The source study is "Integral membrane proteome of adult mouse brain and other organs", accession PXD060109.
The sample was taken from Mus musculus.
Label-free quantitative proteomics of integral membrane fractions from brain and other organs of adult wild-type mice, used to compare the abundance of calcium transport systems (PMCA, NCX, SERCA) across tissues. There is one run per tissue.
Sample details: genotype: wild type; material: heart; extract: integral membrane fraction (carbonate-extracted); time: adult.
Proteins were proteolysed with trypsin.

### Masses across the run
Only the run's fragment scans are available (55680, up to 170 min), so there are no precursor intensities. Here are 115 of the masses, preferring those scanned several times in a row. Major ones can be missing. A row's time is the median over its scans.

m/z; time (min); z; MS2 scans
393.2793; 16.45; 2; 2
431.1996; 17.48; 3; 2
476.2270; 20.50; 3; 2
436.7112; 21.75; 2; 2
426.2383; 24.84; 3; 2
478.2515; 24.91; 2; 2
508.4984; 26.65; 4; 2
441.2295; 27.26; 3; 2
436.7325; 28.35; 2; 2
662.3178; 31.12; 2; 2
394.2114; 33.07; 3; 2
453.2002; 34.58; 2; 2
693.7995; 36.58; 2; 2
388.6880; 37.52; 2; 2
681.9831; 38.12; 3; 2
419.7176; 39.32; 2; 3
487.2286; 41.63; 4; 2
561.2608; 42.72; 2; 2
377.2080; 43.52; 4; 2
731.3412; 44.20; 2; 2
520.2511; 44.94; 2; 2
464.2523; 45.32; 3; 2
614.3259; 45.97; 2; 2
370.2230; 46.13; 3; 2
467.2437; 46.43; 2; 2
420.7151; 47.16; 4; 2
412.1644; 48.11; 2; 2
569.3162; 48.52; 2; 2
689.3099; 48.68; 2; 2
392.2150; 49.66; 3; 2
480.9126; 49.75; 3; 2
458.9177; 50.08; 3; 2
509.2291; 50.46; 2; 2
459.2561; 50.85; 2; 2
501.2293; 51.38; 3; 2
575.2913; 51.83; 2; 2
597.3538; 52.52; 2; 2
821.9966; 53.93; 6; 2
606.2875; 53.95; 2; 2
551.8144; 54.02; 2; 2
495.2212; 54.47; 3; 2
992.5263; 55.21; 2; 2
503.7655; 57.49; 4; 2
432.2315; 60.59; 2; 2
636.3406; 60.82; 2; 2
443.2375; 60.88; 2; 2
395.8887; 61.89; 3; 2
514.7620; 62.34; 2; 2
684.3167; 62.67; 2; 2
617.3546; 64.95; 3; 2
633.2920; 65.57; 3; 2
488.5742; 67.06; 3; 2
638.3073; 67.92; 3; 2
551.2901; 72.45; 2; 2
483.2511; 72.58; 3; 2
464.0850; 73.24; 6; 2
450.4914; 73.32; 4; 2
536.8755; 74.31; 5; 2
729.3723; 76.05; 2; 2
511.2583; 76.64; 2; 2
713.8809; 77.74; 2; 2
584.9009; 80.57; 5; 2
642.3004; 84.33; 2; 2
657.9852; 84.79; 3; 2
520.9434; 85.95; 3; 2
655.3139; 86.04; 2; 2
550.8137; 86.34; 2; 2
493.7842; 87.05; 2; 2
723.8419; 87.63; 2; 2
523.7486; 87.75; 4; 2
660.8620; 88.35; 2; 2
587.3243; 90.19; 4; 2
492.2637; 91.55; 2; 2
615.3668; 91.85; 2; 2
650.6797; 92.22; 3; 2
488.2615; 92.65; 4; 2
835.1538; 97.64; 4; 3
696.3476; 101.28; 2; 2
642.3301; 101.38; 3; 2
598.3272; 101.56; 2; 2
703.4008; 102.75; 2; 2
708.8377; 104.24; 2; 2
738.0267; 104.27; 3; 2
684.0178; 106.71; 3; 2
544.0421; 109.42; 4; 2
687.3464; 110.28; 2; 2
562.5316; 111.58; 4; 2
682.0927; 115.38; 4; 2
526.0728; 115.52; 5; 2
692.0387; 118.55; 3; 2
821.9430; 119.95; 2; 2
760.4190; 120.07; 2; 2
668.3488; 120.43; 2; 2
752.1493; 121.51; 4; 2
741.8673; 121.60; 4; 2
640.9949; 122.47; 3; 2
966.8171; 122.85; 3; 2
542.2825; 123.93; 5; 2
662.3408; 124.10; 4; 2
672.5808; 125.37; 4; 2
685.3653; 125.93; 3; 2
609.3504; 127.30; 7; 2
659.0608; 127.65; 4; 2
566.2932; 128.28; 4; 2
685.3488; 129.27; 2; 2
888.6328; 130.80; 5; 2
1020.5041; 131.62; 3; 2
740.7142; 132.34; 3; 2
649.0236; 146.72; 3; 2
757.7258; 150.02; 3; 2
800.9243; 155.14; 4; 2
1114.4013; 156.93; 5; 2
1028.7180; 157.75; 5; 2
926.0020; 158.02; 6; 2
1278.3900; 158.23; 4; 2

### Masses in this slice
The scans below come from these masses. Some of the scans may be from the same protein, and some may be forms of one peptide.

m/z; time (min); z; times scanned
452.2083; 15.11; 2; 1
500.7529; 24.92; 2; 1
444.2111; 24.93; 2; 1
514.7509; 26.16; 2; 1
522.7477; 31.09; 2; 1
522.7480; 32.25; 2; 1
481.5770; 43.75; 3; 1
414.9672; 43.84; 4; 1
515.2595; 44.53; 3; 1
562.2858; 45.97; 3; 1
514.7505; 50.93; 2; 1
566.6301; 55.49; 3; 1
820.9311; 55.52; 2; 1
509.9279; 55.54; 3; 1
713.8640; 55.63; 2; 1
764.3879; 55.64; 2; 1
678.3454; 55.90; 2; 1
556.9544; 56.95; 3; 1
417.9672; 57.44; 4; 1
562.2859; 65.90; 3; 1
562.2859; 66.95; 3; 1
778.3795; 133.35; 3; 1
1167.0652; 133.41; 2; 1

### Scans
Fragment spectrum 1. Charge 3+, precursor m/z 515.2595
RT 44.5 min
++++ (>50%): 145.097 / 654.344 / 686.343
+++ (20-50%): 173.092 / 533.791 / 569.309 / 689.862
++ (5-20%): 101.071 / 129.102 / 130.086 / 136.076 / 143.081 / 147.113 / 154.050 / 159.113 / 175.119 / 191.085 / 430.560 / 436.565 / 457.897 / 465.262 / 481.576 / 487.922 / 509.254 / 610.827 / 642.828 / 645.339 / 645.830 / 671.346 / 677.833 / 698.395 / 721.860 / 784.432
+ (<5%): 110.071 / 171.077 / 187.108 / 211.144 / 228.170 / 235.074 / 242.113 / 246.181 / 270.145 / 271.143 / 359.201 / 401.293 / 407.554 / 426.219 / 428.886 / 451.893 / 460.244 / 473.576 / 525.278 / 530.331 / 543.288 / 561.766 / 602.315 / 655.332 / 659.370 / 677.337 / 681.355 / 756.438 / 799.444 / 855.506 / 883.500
Sequence: TASM(+15.99)AHNREELLR - 99%
From: Band 3 anion transport protein (Slc4a1, P04919)
Fragment assignments:
mz,ion
110.07,immonium H
145.10,a_2
173.09,b_2
175.12,y_1
235.07,internal-SM(+15.99)
242.11,b_3-H2O
428.89,y_10³⁺
457.90,y_11³⁺
465.26,y_7²⁺
481.58,y_12³⁺
509.25,p-H2O³⁺
525.28,y_8-NH3²⁺
530.33,y_4
533.79,y_8²⁺
569.31,y_9²⁺
610.83,y_10-CH4SO²⁺
642.83,y_10²⁺
654.34,y_11-CH4SO²⁺
659.37,y_5
677.34,y_11-H2O²⁺
677.83,y_11-NH3²⁺
686.34,y_11²⁺
689.86,y_12-CH4SO²⁺
721.86,y_12²⁺

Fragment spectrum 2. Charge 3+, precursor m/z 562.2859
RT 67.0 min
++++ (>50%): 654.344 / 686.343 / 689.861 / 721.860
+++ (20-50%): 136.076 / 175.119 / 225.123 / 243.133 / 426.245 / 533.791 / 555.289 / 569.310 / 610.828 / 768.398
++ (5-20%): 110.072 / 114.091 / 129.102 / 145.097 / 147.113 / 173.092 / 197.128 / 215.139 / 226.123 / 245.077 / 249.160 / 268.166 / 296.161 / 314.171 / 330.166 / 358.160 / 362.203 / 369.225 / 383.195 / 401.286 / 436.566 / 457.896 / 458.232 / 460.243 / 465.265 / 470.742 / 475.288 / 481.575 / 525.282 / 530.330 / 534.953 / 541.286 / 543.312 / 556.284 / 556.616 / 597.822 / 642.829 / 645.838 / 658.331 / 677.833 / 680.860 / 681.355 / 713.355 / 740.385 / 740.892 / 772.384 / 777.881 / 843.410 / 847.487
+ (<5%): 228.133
Relative to scan 1, this peptide measures about 141.08 Da heavier. Shared peaks include that scan's y_7²⁺, y_8²⁺, y_9²⁺, y_10²⁺, y_11²⁺, y_11³⁺, y_12²⁺ and y_12³⁺. Moved by the same mass: that scan's b_2 to 314.17 (b_3 here).
Sequence: (+27.99)-ITASM(+15.99)AHNREELLR - 80%
From: Band 3 anion transport protein (Slc4a1, P04919), if the peptide is right
Fragment assignments:
mz,ion
110.07,immonium H
114.09,a_1
145.10,internal-TA-CO
173.09,internal-TA
175.12,y_1
215.14,a_2
225.12,b_2-H2O
243.13,b_2
296.16,b_3-H2O
314.17,b_3
383.20,b_4-H2O
401.29,y_3
457.90,y_11³⁺
458.23,y_11³⁺ isotope
465.27,y_7²⁺
481.58,y_12³⁺
525.28,y_8-NH3²⁺
530.33,y_4
533.79,y_8²⁺
556.28,p-H2O³⁺
556.62,p-NH3³⁺
569.31,y_9²⁺
610.83,y_10-CH4SO²⁺
642.83,y_10²⁺
654.34,y_11-CH4SO²⁺
677.83,y_11-NH3²⁺
686.34,y_11²⁺
689.86,y_12-CH4SO²⁺
713.36,y_12-NH3²⁺
721.86,y_12²⁺
740.39,y_13-CH4SO²⁺
740.89,y_13-CH4SO²⁺ isotope
772.38,y_13²⁺

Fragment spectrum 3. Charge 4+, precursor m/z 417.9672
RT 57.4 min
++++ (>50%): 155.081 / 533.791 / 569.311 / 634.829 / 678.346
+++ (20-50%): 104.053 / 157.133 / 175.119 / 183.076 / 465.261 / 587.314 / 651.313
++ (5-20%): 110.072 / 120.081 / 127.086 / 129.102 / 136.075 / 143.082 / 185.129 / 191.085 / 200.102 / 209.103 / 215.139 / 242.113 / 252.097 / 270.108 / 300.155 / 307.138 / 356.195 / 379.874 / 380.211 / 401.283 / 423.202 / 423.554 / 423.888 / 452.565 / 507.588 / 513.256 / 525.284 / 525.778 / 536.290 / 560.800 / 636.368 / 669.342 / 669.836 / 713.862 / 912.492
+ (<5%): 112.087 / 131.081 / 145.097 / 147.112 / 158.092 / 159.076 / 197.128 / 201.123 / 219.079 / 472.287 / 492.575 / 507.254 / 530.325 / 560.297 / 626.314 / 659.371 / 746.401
Sequence: (+27.99)-ITASMAHNREELLR - 25%; ITAS(+27.99)MAHNREELLR - 20%; IT(+27.99)ASMAHNREELLR - 15%
These differ only in where the modification sits.
From: Band 3 anion transport protein (Slc4a1, P04919), if the peptide is right
Fragment assignments under the best match:
mz,ion
104.05,immonium M
110.07,immonium H
112.09,immonium R-NH3
131.08,internal-AS-CO
158.09,y_1-NH3
159.08,internal-AS
175.12,y_1
191.09,internal-SM-CO
209.10,internal-AH
215.14,a_2
219.08,internal-SM
356.20,y_8³⁺
379.87,y_9³⁺
380.21,y_9³⁺ isotope
401.28,y_3
423.55,y_10³⁺
423.89,y_10³⁺ isotope
452.57,y_11³⁺
465.26,y_7²⁺
530.33,y_4
533.79,y_8²⁺
560.80,y_9-NH3²⁺
569.31,y_9²⁺
626.31,y_10-NH3²⁺
634.83,y_10²⁺
659.37,y_5
669.34,y_11-H2O²⁺
669.84,y_11-NH3²⁺
678.35,y_11²⁺
713.86,y_12²⁺
912.49,y_7-NH3

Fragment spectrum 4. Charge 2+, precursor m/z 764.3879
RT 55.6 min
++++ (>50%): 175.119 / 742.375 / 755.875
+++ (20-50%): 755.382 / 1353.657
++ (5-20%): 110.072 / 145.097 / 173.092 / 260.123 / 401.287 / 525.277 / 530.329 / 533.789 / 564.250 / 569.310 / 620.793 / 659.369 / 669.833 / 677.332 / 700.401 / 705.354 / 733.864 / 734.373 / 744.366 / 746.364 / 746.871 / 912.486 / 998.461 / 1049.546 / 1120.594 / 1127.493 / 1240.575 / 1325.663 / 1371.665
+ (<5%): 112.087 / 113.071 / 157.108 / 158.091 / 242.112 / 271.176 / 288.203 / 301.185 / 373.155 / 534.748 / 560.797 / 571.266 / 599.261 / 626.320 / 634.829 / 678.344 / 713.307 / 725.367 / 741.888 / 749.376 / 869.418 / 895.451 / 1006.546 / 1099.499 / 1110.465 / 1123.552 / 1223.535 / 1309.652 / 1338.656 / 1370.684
Against scan 1, this peptide measures about 16.00 Da lighter. Recurring here: that scan's b_2, y_1, y_4, y_5, y_8²⁺ and y_9²⁺. Moved by the same mass, divided by the ion's charge: that scan's y_10²⁺ to 634.83, y_11²⁺ to 678.34.
Sequence: TASMAHNREELLR - 99%
From: Band 3 anion transport protein (Slc4a1, P04919)
Fragment assignments:
mz,ion
110.07,immonium H
112.09,immonium R-NH3
145.10,a_2
157.11,y_1-H2O
158.09,y_1-NH3
173.09,b_2
175.12,y_1
242.11,b_3-H2O
260.12,b_3
271.18,y_2-NH3
288.20,y_2
373.16,b_4-H2O
401.29,y_3
525.28,y_8-NH3²⁺
530.33,y_4
533.79,y_8²⁺
560.80,y_9-NH3²⁺
564.25,b_10²⁺
569.31,y_9²⁺
571.27,a_6
599.26,b_6
620.79,b_11²⁺
626.32,y_10-NH3²⁺
634.83,y_10²⁺
659.37,y_5
669.83,y_11-NH3²⁺
677.33,b_12²⁺
678.34,y_11²⁺
705.35,y_12-NH3²⁺
713.31,b_7
755.38,p-H2O²⁺
755.88,p-NH3²⁺
912.49,y_7-NH3
998.46,b_9
1049.55,y_8-NH3
1099.50,a_10
1110.47,b_10-NH3
1120.59,y_9-NH3
1127.49,b_10
1223.54,b_11-NH3
1240.58,b_11
1325.66,a_12
1338.66,y_11-NH3
1353.66,b_12

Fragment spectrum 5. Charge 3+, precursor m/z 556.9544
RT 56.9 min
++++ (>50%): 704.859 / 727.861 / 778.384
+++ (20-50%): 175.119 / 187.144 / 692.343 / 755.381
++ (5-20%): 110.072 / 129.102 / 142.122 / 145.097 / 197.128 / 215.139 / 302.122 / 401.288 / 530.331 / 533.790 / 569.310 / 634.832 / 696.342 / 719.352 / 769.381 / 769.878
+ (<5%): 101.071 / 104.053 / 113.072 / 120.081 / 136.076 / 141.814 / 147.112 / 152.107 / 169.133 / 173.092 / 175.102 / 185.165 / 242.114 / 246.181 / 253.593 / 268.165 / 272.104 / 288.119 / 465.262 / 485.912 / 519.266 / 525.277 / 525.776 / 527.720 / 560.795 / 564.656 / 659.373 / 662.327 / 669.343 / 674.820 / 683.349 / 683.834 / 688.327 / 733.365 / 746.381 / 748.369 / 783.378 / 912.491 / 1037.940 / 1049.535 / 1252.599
Relative to scan 4, this peptide measures about 141.08 Da heavier. The peaks in common include that scan's y_1, y_3, y_4, y_5, y_8²⁺, y_9²⁺ and y_10²⁺.
Sequence: ITAS(+27.99)MAHNREELLR - 90%
From: Band 3 anion transport protein (Slc4a1, P04919)
Fragment assignments:
mz,ion
104.05,immonium M
110.07,immonium H
145.10,internal-TA-CO
173.09,internal-TA
175.12,y_1
187.14,a_2
197.13,b_2-H2O
215.14,b_2
268.17,b_3-H2O
288.12,internal-TAS(+27.99)
401.29,y_3
465.26,y_7²⁺
525.28,y_8-NH3²⁺
525.78,y_8-NH3²⁺ isotope
530.33,y_4
533.79,y_8²⁺
560.80,y_9-NH3²⁺
569.31,y_9²⁺
634.83,y_10²⁺
659.37,y_5
683.83,y_11-NH3²⁺
692.34,y_11²⁺
719.35,y_12-NH3²⁺
727.86,y_12²⁺
769.38,y_13-H2O²⁺
769.88,y_13-NH3²⁺
778.38,y_13²⁺
912.49,y_7-NH3

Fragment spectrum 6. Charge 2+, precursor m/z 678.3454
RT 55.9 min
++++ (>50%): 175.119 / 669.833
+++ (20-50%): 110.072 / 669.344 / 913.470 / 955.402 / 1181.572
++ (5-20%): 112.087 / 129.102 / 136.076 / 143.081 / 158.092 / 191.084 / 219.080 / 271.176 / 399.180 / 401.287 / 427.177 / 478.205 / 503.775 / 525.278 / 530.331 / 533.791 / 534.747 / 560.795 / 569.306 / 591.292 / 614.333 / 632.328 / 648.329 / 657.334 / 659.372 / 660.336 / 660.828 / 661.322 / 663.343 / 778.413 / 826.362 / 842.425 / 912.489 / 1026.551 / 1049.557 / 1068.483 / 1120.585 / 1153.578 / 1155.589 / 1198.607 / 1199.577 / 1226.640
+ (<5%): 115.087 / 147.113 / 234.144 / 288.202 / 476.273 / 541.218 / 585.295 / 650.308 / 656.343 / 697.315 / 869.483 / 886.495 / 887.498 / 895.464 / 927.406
Against scan 4, this peptide measures about 172.08 Da lighter. Shared peaks include scan 4's y_1, y_2, y_3, y_4, y_5, y_8²⁺ and y_9²⁺. Moved by the same mass, divided by the ion's charge: scan 4's b_6 to 427.18 (b_4 here), b_7 to 541.22 (b_5 here), b_9 to 826.36 (b_7 here), b_10 to 955.40 (b_8 here), b_10²⁺ to 478.21 (b_8²⁺ here).
Sequence: SMAHNREELLR - 99%
From: Band 3 anion transport protein (Slc4a1, P04919)
Fragment assignments:
mz,ion
110.07,immonium H
112.09,immonium R-NH3
158.09,y_1-NH3
175.12,y_1
191.08,a_2
219.08,b_2
271.18,y_2-NH3
288.20,y_2
399.18,a_4
401.29,y_3
427.18,b_4
478.21,b_8²⁺
525.28,y_8-NH3²⁺
530.33,y_4
533.79,y_8²⁺
534.75,b_9²⁺
541.22,b_5
560.80,y_9-NH3²⁺
569.31,y_9²⁺
591.29,b_10²⁺
659.37,y_5
669.34,p-H2O²⁺
669.83,p-NH3²⁺
697.32,b_6
826.36,b_7
912.49,y_7-NH3
927.41,a_8
955.40,b_8
1049.56,y_8-NH3
1068.48,b_9
1120.59,y_9-NH3
1153.58,a_10
1181.57,b_10

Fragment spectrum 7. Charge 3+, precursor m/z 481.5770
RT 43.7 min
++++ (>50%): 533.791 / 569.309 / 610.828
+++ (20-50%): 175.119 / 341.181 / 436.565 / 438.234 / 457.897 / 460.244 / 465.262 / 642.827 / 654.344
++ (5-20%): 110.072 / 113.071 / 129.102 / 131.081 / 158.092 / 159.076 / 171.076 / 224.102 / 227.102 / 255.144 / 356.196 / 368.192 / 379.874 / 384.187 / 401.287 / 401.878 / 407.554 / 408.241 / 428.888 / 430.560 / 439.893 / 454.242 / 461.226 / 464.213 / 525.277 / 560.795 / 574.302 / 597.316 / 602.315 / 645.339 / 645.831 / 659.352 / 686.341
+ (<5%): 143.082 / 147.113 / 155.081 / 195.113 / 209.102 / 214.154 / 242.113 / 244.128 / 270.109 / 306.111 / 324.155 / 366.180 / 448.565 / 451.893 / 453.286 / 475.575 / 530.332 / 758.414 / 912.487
Compared with scan 1, this peptide measures about 101.05 Da lighter. Shared peaks include that scan's y_4, y_7²⁺, y_8²⁺, y_9²⁺, y_10²⁺, y_10³⁺, y_11²⁺ and y_11³⁺.
Sequence: ASM(+15.99)AHNREELLR - 99%
From: Band 3 anion transport protein (Slc4a1, P04919)
Fragment assignments:
mz,ion
110.07,immonium H
131.08,a_2
158.09,y_1-NH3
159.08,b_2
175.12,y_1
209.10,internal-AH
242.11,b_3-CH4SO
306.11,b_3
379.87,y_9³⁺
401.29,y_3
408.24,y_6²⁺
428.89,y_10³⁺
457.90,y_11³⁺
460.24,p-CH4SO³⁺
465.26,y_7²⁺
475.58,p-H2O³⁺
525.28,y_8-NH3²⁺
530.33,y_4
533.79,y_8²⁺
560.80,y_9-NH3²⁺
569.31,y_9²⁺
610.83,y_10-CH4SO²⁺
642.83,y_10²⁺
654.34,y_11-CH4SO²⁺
686.34,y_11²⁺
912.49,y_7-NH3

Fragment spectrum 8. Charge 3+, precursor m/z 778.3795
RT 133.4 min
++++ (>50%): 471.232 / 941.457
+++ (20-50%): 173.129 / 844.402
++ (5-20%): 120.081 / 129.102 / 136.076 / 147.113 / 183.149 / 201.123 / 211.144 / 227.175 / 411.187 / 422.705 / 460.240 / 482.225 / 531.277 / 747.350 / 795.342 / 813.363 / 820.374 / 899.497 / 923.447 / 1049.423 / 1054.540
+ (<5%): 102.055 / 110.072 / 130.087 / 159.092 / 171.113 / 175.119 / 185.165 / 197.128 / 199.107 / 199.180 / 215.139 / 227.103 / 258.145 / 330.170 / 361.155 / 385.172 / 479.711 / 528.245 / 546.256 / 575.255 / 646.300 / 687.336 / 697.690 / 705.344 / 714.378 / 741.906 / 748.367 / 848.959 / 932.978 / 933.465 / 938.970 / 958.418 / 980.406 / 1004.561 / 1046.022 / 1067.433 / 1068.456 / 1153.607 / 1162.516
Sequence: SLES(+27.99)FLDC(+57.02)SLVLPPTDAPSEK - 70%
From: Band 3 anion transport protein (Slc4a1, P04919), if the peptide is right
Fragment assignments:
mz,ion
102.06,immonium E
120.08,immonium F
129.10,y_1-H2O
130.09,y_1-NH3
147.11,y_1
171.11,internal-PT-CO
173.13,a_2
183.15,internal-LP-CO
199.11,internal-PT
201.12,b_2
211.14,internal-LP
258.15,y_2-H2O
361.16,internal-C(+57.02)SL
385.17,internal-PTDA
411.19,internal-PPTD
422.71,y_8²⁺
460.24,y_4
471.23,y_9²⁺
482.23,internal-PPTDA
531.28,y_5
646.30,y_6
687.34,b_6-H2O
705.34,b_6
747.35,y_7
820.37,b_7
844.40,y_8
923.45,y_9-H2O
941.46,y_9
980.41,b_8
1049.42,b_9-H2O
1054.54,y_10
1067.43,b_9
1153.61,y_11
1162.52,b_10-H2O

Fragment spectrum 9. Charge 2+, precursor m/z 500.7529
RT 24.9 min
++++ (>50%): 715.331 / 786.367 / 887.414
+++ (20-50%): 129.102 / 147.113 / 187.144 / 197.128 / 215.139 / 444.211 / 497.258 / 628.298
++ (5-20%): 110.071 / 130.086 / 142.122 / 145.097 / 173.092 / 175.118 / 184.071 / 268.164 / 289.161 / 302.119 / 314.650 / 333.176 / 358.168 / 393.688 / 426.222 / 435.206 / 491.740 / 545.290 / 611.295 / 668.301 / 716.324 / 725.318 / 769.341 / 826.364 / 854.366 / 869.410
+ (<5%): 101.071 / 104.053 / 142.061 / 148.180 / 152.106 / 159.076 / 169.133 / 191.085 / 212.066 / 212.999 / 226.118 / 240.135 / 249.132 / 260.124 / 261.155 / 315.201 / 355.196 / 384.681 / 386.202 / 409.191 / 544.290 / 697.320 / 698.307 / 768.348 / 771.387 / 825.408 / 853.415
Against scan 5, this peptide measures about 668.35 Da lighter. The peaks in common include scan 5's b_2 and y_1. Moved by the same mass, divided by the ion's charge: that scan's y_11²⁺ to 358.17 (y_6²⁺ here), y_12²⁺ to 393.69 (y_7²⁺ here), y_13²⁺ to 444.21 (y_8²⁺ here).
Sequence: ITASMAHNR - 99%
From: Band 3 anion transport protein (Slc4a1, P04919)
Fragment assignments:
mz,ion
104.05,immonium M
110.07,immonium H
145.10,internal-TA-CO
159.08,internal-AS
173.09,internal-TA
175.12,y_1
187.14,a_2
197.13,b_2-H2O
215.14,b_2
249.13,y_4²⁺
260.12,internal-TAS
268.16,b_3-H2O
289.16,y_2
314.65,y_5²⁺
355.20,b_4-H2O
358.17,y_6²⁺
384.68,y_7-H2O²⁺
393.69,y_7²⁺
409.19,y_3-NH3
426.22,y_3
435.21,y_8-H2O²⁺
444.21,y_8²⁺
497.26,y_4
628.30,y_5
697.32,y_6-H2O
698.31,y_6-NH3
715.33,y_6
769.34,y_7-NH3
786.37,y_7
869.41,y_8-H2O
887.41,y_8

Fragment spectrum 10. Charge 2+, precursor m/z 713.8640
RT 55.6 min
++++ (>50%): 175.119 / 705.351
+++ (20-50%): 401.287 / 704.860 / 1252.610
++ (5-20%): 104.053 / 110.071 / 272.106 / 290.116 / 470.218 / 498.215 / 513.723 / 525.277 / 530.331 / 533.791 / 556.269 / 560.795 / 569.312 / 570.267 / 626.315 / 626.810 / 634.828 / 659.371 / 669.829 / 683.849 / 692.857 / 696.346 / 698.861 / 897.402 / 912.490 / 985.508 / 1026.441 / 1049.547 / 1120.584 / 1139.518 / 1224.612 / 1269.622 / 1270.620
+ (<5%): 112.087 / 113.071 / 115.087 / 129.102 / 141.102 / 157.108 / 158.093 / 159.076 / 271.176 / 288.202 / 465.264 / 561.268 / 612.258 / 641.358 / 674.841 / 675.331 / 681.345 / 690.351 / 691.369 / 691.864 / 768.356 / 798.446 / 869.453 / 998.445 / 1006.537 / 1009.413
Compared with scan 7, the neutral mass is about 16.00 Da lighter. The peaks in common include that scan's b_2, y_1, y_3, y_4, y_7²⁺, y_8²⁺ and y_9²⁺. Moved by the same mass, divided by the ion's charge: that scan's b_3 to 290.12, y_10²⁺ to 634.83.
Sequence: ASMAHNREELLR - 99%
From: Band 3 anion transport protein (Slc4a1, P04919)
Fragment assignments:
mz,ion
104.05,immonium M
110.07,immonium H
112.09,immonium R-NH3
157.11,y_1-H2O
158.09,y_1-NH3
159.08,b_2
175.12,y_1
271.18,y_2-NH3
272.11,b_3-H2O
288.20,y_2
290.12,b_3
401.29,y_3
465.26,y_7²⁺
470.22,a_5
498.22,b_5
513.72,b_9²⁺
525.28,y_8-NH3²⁺
530.33,y_4
533.79,y_8²⁺
560.80,y_9-NH3²⁺
561.27,b_10-H2O²⁺
569.31,y_9²⁺
570.27,b_10²⁺
612.26,b_6
626.32,y_10-NH3²⁺
626.81,b_11²⁺
634.83,y_10²⁺
641.36,y_5-H2O
659.37,y_5
669.83,y_11-NH3²⁺
704.86,p-H2O²⁺
705.35,p-NH3²⁺
768.36,b_7
798.45,y_6-NH3
897.40,b_8
912.49,y_7-NH3
998.45,a_9
1009.41,b_9-NH3
1026.44,b_9
1049.55,y_8-NH3
1120.58,y_9-NH3
1139.52,b_10
1224.61,a_11
1252.61,b_11

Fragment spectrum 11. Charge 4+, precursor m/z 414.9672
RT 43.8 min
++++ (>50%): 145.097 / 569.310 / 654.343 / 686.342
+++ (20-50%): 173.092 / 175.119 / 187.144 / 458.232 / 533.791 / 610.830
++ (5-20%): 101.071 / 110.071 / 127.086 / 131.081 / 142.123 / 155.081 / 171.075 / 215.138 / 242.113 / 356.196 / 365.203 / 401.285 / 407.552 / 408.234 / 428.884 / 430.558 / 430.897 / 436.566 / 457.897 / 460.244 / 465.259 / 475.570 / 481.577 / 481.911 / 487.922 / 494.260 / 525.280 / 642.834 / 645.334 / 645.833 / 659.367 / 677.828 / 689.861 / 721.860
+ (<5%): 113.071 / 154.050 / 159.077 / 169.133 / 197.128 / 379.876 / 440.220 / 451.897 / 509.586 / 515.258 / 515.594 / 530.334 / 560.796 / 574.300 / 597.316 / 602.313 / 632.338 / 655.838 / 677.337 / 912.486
Compared with scan 1, this peptide measures about 113.08 Da heavier. Shared peaks include that scan's y_8²⁺, y_9²⁺, y_10²⁺, y_10³⁺, y_11²⁺, y_11³⁺, y_12²⁺ and y_12³⁺.
Sequence: ITASM(+15.99)AHNREELLR - 99%
From: Band 3 anion transport protein (Slc4a1, P04919)
Fragment assignments:
mz,ion
110.07,immonium H
131.08,internal-AS-CO
145.10,internal-TA-CO
155.08,internal-TA-H2O
159.08,internal-AS
173.09,internal-TA
175.12,y_1
187.14,a_2
197.13,b_2-H2O
215.14,b_2
356.20,y_8³⁺
379.88,y_9³⁺
401.29,y_3
408.23,y_6²⁺
428.88,y_10³⁺
457.90,y_11³⁺
458.23,y_11³⁺ isotope
465.26,y_7²⁺
481.58,y_12³⁺
481.91,y_12³⁺ isotope
515.26,y_13³⁺
515.59,y_13³⁺ isotope
525.28,y_8-NH3²⁺
530.33,y_4
533.79,y_8²⁺
560.80,y_9-NH3²⁺
569.31,y_9²⁺
610.83,y_10-CH4SO²⁺
642.83,y_10²⁺
654.34,y_11-CH4SO²⁺
659.37,y_5
677.34,y_11-H2O²⁺
677.83,y_11-NH3²⁺
686.34,y_11²⁺
689.86,y_12-CH4SO²⁺
721.86,y_12²⁺
912.49,y_7-NH3

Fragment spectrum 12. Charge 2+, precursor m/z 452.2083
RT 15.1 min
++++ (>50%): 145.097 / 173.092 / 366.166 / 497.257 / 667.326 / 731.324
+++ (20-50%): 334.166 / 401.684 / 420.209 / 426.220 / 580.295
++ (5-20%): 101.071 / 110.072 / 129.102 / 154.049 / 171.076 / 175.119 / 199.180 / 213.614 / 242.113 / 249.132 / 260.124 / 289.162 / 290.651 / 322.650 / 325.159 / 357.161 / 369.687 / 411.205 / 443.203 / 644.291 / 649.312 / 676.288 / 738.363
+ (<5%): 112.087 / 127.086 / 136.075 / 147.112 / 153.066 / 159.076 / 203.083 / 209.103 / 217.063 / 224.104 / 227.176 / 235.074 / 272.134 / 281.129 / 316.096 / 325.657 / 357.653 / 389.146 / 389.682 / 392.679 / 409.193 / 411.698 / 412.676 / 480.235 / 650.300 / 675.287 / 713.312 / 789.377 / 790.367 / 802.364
Compared with scan 1, the neutral mass is about 640.35 Da lighter. The peaks in common include that scan's b_2 and y_1. Shifted by that mass, divided by the ion's charge: scan 1's y_9²⁺ to 249.13 (y_4²⁺ here), y_10²⁺ to 322.65 (y_5²⁺ here), y_11²⁺ to 366.17 (y_6²⁺ here), y_12²⁺ to 401.68 (y_7²⁺ here).
Sequence: TASM(+15.99)AHNR - 99%
From: Band 3 anion transport protein (Slc4a1, P04919)
Fragment assignments:
mz,ion
110.07,immonium H
112.09,immonium R-NH3
145.10,a_2
159.08,internal-AS
173.09,b_2
175.12,y_1
209.10,internal-AH
217.06,internal-SM(+15.99)-H2O
235.07,internal-SM(+15.99)
242.11,b_3-H2O
249.13,y_4²⁺
260.12,b_3
272.13,y_2-NH3
289.16,y_2
290.65,y_5-CH4SO²⁺
322.65,y_5²⁺
334.17,y_6-CH4SO²⁺
357.16,y_6-H2O²⁺
357.65,y_6-NH3²⁺
366.17,y_6²⁺
369.69,y_7-CH4SO²⁺
389.15,b_4-H2O
392.68,y_7-H2O²⁺
401.68,y_7²⁺
409.19,y_3-NH3
420.21,p-CH4SO²⁺
426.22,y_3
443.20,p-H2O²⁺
480.24,y_4-NH3
497.26,y_4
580.30,y_5-CH4SO
644.29,y_5
667.33,y_6-CH4SO
713.31,y_6-H2O
731.32,y_6
738.36,y_7-CH4SO
802.36,y_7

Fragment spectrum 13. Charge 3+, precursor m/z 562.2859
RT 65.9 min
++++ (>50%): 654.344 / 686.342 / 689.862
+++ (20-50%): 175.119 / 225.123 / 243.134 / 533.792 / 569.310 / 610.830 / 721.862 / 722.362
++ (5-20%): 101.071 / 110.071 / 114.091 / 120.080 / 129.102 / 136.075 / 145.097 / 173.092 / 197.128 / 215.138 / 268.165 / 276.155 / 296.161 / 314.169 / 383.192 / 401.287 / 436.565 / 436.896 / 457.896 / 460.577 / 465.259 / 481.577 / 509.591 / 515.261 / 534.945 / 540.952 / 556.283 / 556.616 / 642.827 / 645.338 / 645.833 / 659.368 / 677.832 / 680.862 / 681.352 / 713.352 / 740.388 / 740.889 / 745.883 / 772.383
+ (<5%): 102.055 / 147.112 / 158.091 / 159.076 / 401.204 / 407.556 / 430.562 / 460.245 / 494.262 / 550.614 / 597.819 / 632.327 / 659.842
Relative to scan 5, this peptide measures about 15.99 Da heavier. The peaks in common include scan 5's y_1, y_3, y_5, y_7²⁺, y_8²⁺ and y_9²⁺. Moved by the same mass, divided by the ion's charge: scan 5's y_10²⁺ to 642.83.
Sequence: (+27.99)-ITASM(+15.99)AHNREELLR - 80%
From: Band 3 anion transport protein (Slc4a1, P04919), if the peptide is right
Fragment assignments:
mz,ion
102.06,immonium E
110.07,immonium H
114.09,a_1
145.10,internal-TA-CO
158.09,y_1-NH3
159.08,internal-AS
173.09,internal-TA
175.12,y_1
215.14,a_2
225.12,b_2-H2O
243.13,b_2
296.16,b_3-H2O
314.17,b_3
383.19,b_4-H2O
401.20,b_4
401.29,y_3
457.90,y_11³⁺
465.26,y_7²⁺
481.58,y_12³⁺
515.26,y_13³⁺
533.79,y_8²⁺
540.95,p-CH4SO³⁺
556.28,p-H2O³⁺
556.62,p-NH3³⁺
569.31,y_9²⁺
610.83,y_10-CH4SO²⁺
642.83,y_10²⁺
654.34,y_11-CH4SO²⁺
659.37,y_5
677.83,y_11-NH3²⁺
686.34,y_11²⁺
689.86,y_12-CH4SO²⁺
713.35,y_12-NH3²⁺
721.86,y_12²⁺
722.36,y_12²⁺ isotope
740.39,y_13-CH4SO²⁺
740.89,y_13-CH4SO²⁺ isotope
772.38,y_13²⁺

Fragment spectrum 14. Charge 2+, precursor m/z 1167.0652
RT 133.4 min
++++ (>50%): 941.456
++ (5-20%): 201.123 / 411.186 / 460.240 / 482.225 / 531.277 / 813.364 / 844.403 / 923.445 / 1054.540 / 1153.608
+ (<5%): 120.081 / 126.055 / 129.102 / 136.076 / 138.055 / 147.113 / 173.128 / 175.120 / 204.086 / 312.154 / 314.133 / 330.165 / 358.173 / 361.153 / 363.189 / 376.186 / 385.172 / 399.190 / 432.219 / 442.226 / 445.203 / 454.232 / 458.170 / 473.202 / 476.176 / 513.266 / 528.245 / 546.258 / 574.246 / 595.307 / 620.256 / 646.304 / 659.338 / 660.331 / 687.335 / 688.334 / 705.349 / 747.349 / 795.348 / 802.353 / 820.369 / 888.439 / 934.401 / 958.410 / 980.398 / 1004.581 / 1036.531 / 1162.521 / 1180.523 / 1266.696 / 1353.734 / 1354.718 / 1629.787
Sequence: SLES(+27.99)FLDC(+57.02)SLVLPPTDAPSEK - 60%
From: Band 3 anion transport protein (Slc4a1, P04919), if the peptide is right
Fragment assignments:
mz,ion
120.08,immonium F
129.10,y_1-H2O
147.11,y_1
173.13,a_2
201.12,b_2
312.15,b_3-H2O
314.13,internal-PTD
330.17,b_3
358.17,internal-S(+27.99)FL-H2O
361.15,internal-C(+57.02)SL
363.19,y_3
376.19,internal-S(+27.99)FL
385.17,internal-PTDA
411.19,internal-PPTD
442.23,y_4-H2O
460.24,y_4
482.23,internal-PPTDA
513.27,y_5-H2O
531.28,y_5
574.25,b_5-H2O
646.30,y_6
687.34,b_6-H2O
705.35,b_6
747.35,y_7
802.35,b_7-H2O
820.37,b_7
844.40,y_8
923.45,y_9-H2O
941.46,y_9
980.40,b_8
1036.53,y_10-H2O
1054.54,y_10
1153.61,y_11
1180.52,b_10
1266.70,y_12
1353.73,y_13

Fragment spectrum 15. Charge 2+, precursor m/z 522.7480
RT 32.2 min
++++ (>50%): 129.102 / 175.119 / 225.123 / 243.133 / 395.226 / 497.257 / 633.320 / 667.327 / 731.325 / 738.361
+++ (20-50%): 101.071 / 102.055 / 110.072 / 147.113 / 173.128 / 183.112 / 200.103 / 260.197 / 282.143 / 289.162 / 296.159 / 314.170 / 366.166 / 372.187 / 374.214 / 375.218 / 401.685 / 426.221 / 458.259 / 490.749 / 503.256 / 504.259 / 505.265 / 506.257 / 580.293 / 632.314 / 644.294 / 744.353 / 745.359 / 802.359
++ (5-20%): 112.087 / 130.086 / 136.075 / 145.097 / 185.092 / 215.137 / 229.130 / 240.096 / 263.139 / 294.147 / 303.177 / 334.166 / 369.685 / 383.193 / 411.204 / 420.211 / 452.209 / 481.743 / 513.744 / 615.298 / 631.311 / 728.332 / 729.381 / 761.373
Compared with scan 9, the neutral mass is about 43.99 Da heavier. Recurring here: scan 9's y_1, y_2, y_3 and y_4.
Sequence: (+27.99)-ITASM(+15.99)AHNR - 90%
From: Band 3 anion transport protein (Slc4a1, P04919)
Fragment assignments:
mz,ion
110.07,immonium H
112.09,immonium R-NH3
175.12,y_1
215.14,a_2
225.12,b_2-H2O
243.13,b_2
289.16,y_2
296.16,b_3-H2O
314.17,b_3
334.17,y_6-CH4SO²⁺
366.17,y_6²⁺
369.69,y_7-CH4SO²⁺
383.19,b_4-H2O
401.69,y_7²⁺
420.21,y_8-CH4SO²⁺
426.22,y_3
452.21,y_8²⁺
490.75,p-CH4SO²⁺
497.26,y_4
513.74,p-H2O²⁺
580.29,y_5-CH4SO
644.29,y_5
667.33,y_6-CH4SO
731.33,y_6
738.36,y_7-CH4SO
802.36,y_7

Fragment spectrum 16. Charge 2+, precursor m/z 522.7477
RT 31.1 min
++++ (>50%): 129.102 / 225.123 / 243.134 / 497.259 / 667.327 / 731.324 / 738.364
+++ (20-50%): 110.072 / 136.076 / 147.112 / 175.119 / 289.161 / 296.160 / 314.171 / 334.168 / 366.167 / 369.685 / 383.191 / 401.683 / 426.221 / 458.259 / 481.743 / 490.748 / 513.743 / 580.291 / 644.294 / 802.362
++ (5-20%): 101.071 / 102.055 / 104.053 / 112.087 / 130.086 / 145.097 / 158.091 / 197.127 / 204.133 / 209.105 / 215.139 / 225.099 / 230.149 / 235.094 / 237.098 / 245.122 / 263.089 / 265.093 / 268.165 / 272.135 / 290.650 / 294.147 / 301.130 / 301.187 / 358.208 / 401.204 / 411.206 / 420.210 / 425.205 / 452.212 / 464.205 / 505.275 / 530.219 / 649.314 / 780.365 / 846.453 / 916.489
Same precursor as scan 15. The peaks in common include scan 15's y_3, y_4, y_5, y_6, y_6²⁺, y_7, y_7²⁺ and y_8²⁺.
Sequence: (+27.99)-ITASM(+15.99)AHNR - 90%
From: Band 3 anion transport protein (Slc4a1, P04919)
Fragment assignments:
mz,ion
104.05,immonium M
110.07,immonium H
112.09,immonium R-NH3
158.09,y_1-NH3
175.12,y_1
209.11,internal-AH
215.14,a_2
225.12,b_2-H2O
243.13,b_2
272.14,y_2-NH3
289.16,y_2
296.16,b_3-H2O
314.17,b_3
334.17,y_6-CH4SO²⁺
366.17,y_6²⁺
369.69,y_7-CH4SO²⁺
383.19,b_4-H2O
401.20,b_4
401.68,y_7²⁺
420.21,y_8-CH4SO²⁺
426.22,y_3
452.21,y_8²⁺
490.75,p-CH4SO²⁺
497.26,y_4
513.74,p-H2O²⁺
580.29,y_5-CH4SO
644.29,y_5
667.33,y_6-CH4SO
731.32,y_6
738.36,y_7-CH4SO
802.36,y_7

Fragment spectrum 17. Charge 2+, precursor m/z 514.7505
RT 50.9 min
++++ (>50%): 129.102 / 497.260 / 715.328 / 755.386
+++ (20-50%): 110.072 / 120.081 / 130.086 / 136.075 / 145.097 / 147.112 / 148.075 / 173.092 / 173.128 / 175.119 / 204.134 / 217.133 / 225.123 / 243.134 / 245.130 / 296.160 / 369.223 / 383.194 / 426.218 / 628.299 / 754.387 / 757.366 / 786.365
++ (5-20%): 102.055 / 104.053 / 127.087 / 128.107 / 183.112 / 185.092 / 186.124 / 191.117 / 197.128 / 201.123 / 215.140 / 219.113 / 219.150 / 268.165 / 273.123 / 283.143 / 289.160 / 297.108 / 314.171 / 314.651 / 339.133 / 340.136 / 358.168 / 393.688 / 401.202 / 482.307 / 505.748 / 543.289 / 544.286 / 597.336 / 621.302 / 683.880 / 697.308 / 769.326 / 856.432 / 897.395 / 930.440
Against scan 16, this peptide measures about 15.99 Da lighter. Shared peaks include scan 16's b_2, b_3, b_4, y_1, y_2, y_3 and y_4. Moved by the same mass, divided by the ion's charge: scan 16's y_5 to 628.30, y_6 to 715.33, y_6²⁺ to 358.17, y_7 to 786.37, y_7²⁺ to 393.69.
Sequence: (+27.99)-ITASMAHNR - 70%; IT(+27.99)ASMAHNR - 20%
These differ only in where the modification sits.
From: Band 3 anion transport protein (Slc4a1, P04919)
Fragment assignments under the best match:
mz,ion
104.05,immonium M
110.07,immonium H
145.10,internal-TA-CO
173.09,internal-TA
175.12,y_1
215.14,a_2
225.12,b_2-H2O
243.13,b_2
289.16,y_2
296.16,b_3-H2O
314.17,b_3
314.65,y_5²⁺
358.17,y_6²⁺
383.19,b_4-H2O
393.69,y_7²⁺
401.20,b_4
426.22,y_3
497.26,y_4
505.75,p-H2O²⁺
628.30,y_5
697.31,y_6-H2O
715.33,y_6
786.37,y_7

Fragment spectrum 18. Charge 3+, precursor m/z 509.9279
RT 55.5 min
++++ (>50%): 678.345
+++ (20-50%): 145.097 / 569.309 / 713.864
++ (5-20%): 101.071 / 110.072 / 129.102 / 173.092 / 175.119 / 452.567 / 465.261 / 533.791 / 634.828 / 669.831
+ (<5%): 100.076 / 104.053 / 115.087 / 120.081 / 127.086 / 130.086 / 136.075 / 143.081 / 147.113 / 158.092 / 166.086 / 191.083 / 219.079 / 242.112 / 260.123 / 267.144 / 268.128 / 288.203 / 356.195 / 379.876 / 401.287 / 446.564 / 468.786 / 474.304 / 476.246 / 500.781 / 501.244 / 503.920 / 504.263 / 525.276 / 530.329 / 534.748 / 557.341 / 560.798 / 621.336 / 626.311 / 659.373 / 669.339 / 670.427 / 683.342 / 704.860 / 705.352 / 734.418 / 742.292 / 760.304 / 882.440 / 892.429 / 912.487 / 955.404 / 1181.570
The same neutral mass as scan 4, in a different charge state and at about the same time. Recurring here: scan 4's y_2, y_3, y_4, y_5, y_8²⁺, y_9²⁺, y_10²⁺ and y_11²⁺.
Sequence: TASMAHNREELLR - 99%
From: Band 3 anion transport protein (Slc4a1, P04919)
Fragment assignments:
mz,ion
104.05,immonium M
110.07,immonium H
145.10,a_2
158.09,y_1-NH3
173.09,b_2
175.12,y_1
191.08,internal-SM-CO
219.08,internal-SM
242.11,b_3-H2O
260.12,b_3
288.20,y_2
401.29,y_3
452.57,y_11³⁺
465.26,y_7²⁺
476.25,y_12³⁺
503.92,p-H2O³⁺
525.28,y_8-NH3²⁺
530.33,y_4
533.79,y_8²⁺
560.80,y_9-NH3²⁺
569.31,y_9²⁺
626.31,y_10-NH3²⁺
634.83,y_10²⁺
659.37,y_5
669.34,y_11-H2O²⁺
669.83,y_11-NH3²⁺
678.35,y_11²⁺
704.86,y_12-H2O²⁺
705.35,y_12-NH3²⁺
713.86,y_12²⁺
912.49,y_7-NH3

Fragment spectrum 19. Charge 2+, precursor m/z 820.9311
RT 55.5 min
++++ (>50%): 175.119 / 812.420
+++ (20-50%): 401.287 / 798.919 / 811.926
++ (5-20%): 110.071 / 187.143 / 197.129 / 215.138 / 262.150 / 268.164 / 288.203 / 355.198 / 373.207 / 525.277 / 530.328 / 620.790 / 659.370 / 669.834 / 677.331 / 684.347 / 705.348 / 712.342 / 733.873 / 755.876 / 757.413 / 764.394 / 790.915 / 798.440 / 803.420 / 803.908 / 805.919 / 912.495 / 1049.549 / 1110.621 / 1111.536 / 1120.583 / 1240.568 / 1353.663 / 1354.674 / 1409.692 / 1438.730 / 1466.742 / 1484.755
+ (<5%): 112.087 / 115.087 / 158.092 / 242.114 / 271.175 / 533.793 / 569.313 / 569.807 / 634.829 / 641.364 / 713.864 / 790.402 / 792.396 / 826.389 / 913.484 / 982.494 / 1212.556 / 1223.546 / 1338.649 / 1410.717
Against scan 11, the neutral mass is about 15.99 Da lighter. Shared peaks include scan 11's b_2, y_1, y_3, y_4, y_5, y_8²⁺ and y_9²⁺. Shifted by that mass, divided by the ion's charge: scan 11's y_10²⁺ to 634.83, y_12²⁺ to 713.86.
Sequence: ITASMAHNREELLR - 99%
From: Band 3 anion transport protein (Slc4a1, P04919)
Fragment assignments:
mz,ion
110.07,immonium H
112.09,immonium R-NH3
158.09,y_1-NH3
175.12,y_1
187.14,a_2
197.13,b_2-H2O
215.14,b_2
268.16,b_3-H2O
271.18,y_2-NH3
288.20,y_2
355.20,b_4-H2O
373.21,b_4
401.29,y_3
525.28,y_8-NH3²⁺
530.33,y_4
533.79,y_8²⁺
569.31,y_9²⁺
620.79,b_11²⁺
634.83,y_10²⁺
641.36,y_5-H2O
659.37,y_5
669.83,y_11-NH3²⁺
677.33,b_12²⁺
684.35,a_7
705.35,y_12-NH3²⁺
712.34,b_7
713.86,y_12²⁺
733.87,b_13²⁺
755.88,y_13-NH3²⁺
764.39,y_13²⁺
798.44,y_6-NH3
811.93,p-H2O²⁺
812.42,p-NH3²⁺
826.39,b_8
912.50,y_7-NH3
982.49,b_9
1049.55,y_8-NH3
1111.54,b_10
1120.58,y_9-NH3
1223.55,b_11-NH3
1240.57,b_11
1338.65,y_11-NH3
1353.66,b_12
1354.67,b_12 isotope
1409.69,y_12-NH3
1466.74,b_13

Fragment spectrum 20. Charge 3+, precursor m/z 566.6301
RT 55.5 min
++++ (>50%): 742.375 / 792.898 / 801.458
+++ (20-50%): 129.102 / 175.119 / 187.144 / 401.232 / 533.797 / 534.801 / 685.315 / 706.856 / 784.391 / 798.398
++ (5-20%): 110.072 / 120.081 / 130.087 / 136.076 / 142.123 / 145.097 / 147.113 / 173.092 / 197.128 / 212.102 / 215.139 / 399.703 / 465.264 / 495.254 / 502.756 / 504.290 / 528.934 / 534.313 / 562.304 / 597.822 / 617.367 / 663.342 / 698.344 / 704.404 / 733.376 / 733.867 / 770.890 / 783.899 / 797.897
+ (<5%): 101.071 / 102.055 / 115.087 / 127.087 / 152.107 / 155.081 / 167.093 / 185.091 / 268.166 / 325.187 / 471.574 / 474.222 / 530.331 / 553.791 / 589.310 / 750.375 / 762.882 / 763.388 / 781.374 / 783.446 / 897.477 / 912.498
Relative to scan 19, the neutral mass is about 57.02 Da heavier. The peaks in common include scan 19's b_2, y_1 and y_4. Moved by the same mass, divided by the ion's charge: scan 19's y_8²⁺ to 562.30, y_9²⁺ to 597.82, y_10²⁺ to 663.34, y_12²⁺ to 742.38, y_13²⁺ to 792.90.
Sequence: ITASMAH(+57.02)NREELLR - 70%
From: Band 3 anion transport protein (Slc4a1, P04919), if the peptide is right
Fragment assignments:
mz,ion
102.06,immonium E
110.07,immonium H
145.10,internal-TA-CO
155.08,internal-TA-H2O
173.09,internal-TA
175.12,y_1
187.14,a_2
197.13,b_2-H2O
215.14,b_2
268.17,b_3-H2O
465.26,y_7²⁺
471.57,y_11³⁺
495.25,y_12³⁺
528.93,y_13³⁺
530.33,y_4
553.79,y_8-NH3²⁺
562.30,y_8²⁺
589.31,y_9-NH3²⁺
597.82,y_9²⁺
663.34,y_10²⁺
698.34,y_11-NH3²⁺
706.86,y_11²⁺
733.38,y_12-H2O²⁺
733.87,y_12-NH3²⁺
742.38,y_12²⁺
783.90,y_13-H2O²⁺
784.39,y_13-NH3²⁺
792.90,y_13²⁺
912.50,y_7-NH3

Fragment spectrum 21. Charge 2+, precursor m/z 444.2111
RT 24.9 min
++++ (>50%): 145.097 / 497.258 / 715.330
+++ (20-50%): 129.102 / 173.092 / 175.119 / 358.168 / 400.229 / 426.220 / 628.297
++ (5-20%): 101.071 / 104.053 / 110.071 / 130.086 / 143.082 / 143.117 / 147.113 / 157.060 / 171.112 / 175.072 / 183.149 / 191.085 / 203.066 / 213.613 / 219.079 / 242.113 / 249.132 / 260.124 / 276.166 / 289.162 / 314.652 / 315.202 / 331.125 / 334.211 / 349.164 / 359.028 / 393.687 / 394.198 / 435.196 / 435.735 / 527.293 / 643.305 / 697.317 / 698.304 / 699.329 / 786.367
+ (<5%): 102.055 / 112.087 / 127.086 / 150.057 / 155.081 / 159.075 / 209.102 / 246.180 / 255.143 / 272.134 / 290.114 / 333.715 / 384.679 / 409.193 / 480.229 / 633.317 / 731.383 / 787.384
Relative to scan 12, this peptide measures about 15.99 Da lighter. Recurring here: that scan's b_2, b_3, y_1, y_2, y_3, y_4 and y_4²⁺. Shifted by that mass, divided by the ion's charge: scan 12's y_5 to 628.30, y_5²⁺ to 314.65, y_6 to 715.33, y_6²⁺ to 358.17, y_7 to 786.37.
Sequence: TASMAHNR - 99%
From: Band 3 anion transport protein (Slc4a1, P04919)
Fragment assignments:
mz,ion
104.05,immonium M
110.07,immonium H
112.09,immonium R-NH3
145.10,a_2
155.08,b_2-H2O
159.08,internal-AS
173.09,b_2
175.12,y_1
191.09,internal-SM-CO
209.10,internal-AH
219.08,internal-SM
242.11,b_3-H2O
249.13,y_4²⁺
260.12,b_3
272.13,y_2-NH3
289.16,y_2
290.11,internal-ASM
314.65,y_5²⁺
349.16,y_6-H2O²⁺
358.17,y_6²⁺
384.68,y_7-H2O²⁺
393.69,y_7²⁺
409.19,y_3-NH3
426.22,y_3
480.23,y_4-NH3
497.26,y_4
628.30,y_5
697.32,y_6-H2O
698.30,y_6-NH3
715.33,y_6
786.37,y_7

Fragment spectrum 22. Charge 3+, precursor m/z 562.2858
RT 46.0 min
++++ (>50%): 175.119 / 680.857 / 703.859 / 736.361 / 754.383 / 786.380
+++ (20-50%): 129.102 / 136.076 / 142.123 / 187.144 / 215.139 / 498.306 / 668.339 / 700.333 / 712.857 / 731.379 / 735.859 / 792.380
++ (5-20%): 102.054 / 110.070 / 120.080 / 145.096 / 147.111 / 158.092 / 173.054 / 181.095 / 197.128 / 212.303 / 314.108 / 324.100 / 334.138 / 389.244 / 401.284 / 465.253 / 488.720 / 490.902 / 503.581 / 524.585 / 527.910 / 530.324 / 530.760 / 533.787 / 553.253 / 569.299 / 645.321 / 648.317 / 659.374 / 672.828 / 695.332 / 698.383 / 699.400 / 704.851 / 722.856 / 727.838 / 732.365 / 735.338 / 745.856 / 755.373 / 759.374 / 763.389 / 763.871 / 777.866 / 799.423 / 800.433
Against scan 5, this peptide measures about 15.99 Da heavier. Shared peaks include that scan's b_2, y_1, y_3, y_4, y_5, y_7²⁺, y_8²⁺ and y_9²⁺. Moved by the same mass, divided by the ion's charge: scan 5's y_11²⁺ to 700.33, y_12²⁺ to 735.86, y_13²⁺ to 786.38.
Sequence: ITAS(+27.99)M(+15.99)AHNREELLR - 90%
From: Band 3 anion transport protein (Slc4a1, P04919)
Fragment assignments:
mz,ion
102.05,immonium E
110.07,immonium H
158.09,y_1-NH3
175.12,y_1
187.14,a_2
197.13,b_2-H2O
215.14,b_2
401.28,y_3
465.25,y_7²⁺
490.90,y_12³⁺
524.59,y_13³⁺
530.32,y_4
533.79,y_8²⁺
569.30,y_9²⁺
659.37,y_5
668.34,y_11-CH4SO²⁺
700.33,y_11²⁺
703.86,y_12-CH4SO²⁺
735.86,y_12²⁺
736.36,y_12²⁺ isotope
754.38,y_13-CH4SO²⁺
777.87,y_13-NH3²⁺
786.38,y_13²⁺

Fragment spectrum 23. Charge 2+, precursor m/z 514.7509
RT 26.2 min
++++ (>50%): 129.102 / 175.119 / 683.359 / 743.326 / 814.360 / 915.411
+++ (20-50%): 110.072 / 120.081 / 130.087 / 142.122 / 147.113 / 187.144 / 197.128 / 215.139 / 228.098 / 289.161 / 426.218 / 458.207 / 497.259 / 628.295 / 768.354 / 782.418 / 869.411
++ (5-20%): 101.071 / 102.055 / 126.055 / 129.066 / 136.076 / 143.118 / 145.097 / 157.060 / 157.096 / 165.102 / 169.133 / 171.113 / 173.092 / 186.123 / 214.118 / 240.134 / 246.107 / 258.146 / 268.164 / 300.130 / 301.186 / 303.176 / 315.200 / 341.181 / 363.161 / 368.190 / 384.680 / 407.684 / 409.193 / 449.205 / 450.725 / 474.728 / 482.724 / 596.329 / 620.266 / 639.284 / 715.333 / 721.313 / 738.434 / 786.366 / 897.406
Relative to scan 16, the neutral mass is about 15.99 Da lighter. Shared peaks include that scan's y_1, y_2, y_3 and y_4. Moved by the same mass: that scan's y_5 to 628.30.
Sequence: ITAS(+27.99)MAHNR - 90%
From: Band 3 anion transport protein (Slc4a1, P04919)
Fragment assignments:
mz,ion
110.07,immonium H
145.10,internal-TA-CO
173.09,internal-TA
175.12,y_1
187.14,a_2
197.13,b_2-H2O
215.14,b_2
268.16,b_3-H2O
289.16,y_2
363.16,y_6-H2O²⁺
407.68,y_7²⁺
409.19,y_3-NH3
426.22,y_3
449.21,y_8-H2O²⁺
458.21,y_8²⁺
497.26,y_4
628.30,y_5
743.33,y_6
814.36,y_7
897.41,y_8-H2O
915.41,y_8

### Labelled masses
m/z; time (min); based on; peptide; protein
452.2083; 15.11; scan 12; TASM(+15.99)AHNR; Slc4a1
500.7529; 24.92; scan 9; ITASMAHNR; Slc4a1
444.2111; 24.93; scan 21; TASMAHNR; Slc4a1
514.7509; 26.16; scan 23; ITAS(+27.99)MAHNR; Slc4a1
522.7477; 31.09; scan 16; (+27.99)-ITASM(+15.99)AHNR; Slc4a1
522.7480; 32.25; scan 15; (+27.99)-ITASM(+15.99)AHNR; Slc4a1
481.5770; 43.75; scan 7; ASM(+15.99)AHNREELLR; Slc4a1
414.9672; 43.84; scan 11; ITASM(+15.99)AHNREELLR; Slc4a1
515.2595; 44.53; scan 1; TASM(+15.99)AHNREELLR; Slc4a1
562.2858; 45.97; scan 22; ITAS(+27.99)M(+15.99)AHNREELLR; Slc4a1
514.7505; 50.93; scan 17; (+27.99)-ITASMAHNR (site uncertain); Slc4a1
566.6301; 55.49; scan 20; ITASMAH(+57.02)NREELLR (uncertain); Slc4a1, if the peptide is right
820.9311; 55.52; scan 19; ITASMAHNREELLR; Slc4a1
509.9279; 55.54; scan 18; TASMAHNREELLR; Slc4a1
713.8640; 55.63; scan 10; ASMAHNREELLR; Slc4a1
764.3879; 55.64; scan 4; TASMAHNREELLR; Slc4a1
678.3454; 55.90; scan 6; SMAHNREELLR; Slc4a1
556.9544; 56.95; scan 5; ITAS(+27.99)MAHNREELLR; Slc4a1
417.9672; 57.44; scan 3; (+27.99)-ITASMAHNREELLR (only a guess); Slc4a1, if the peptide is right
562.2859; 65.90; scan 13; (+27.99)-ITASM(+15.99)AHNREELLR (uncertain); Slc4a1, if the peptide is right
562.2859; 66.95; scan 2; (+27.99)-ITASM(+15.99)AHNREELLR (uncertain); Slc4a1, if the peptide is right
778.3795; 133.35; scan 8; SLES(+27.99)FLDC(+57.02)SLVLPPTDAPSEK (uncertain); Slc4a1, if the peptide is right
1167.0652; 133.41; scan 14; SLES(+27.99)FLDC(+57.02)SLVLPPTDAPSEK (uncertain); Slc4a1, if the peptide is right

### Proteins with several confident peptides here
- Scans 1, 4, 5, 6, 7, 9, 10, 11, 12, 15, 16, 17, 18, 19, 21, 22 and 23: 6 peptides of Band 3 anion transport protein (Slc4a1, P04919). These scans cover residues 309-322 of its 929 residues. Scans 2, 3, 8, 13, 14 and 20 may belong here too.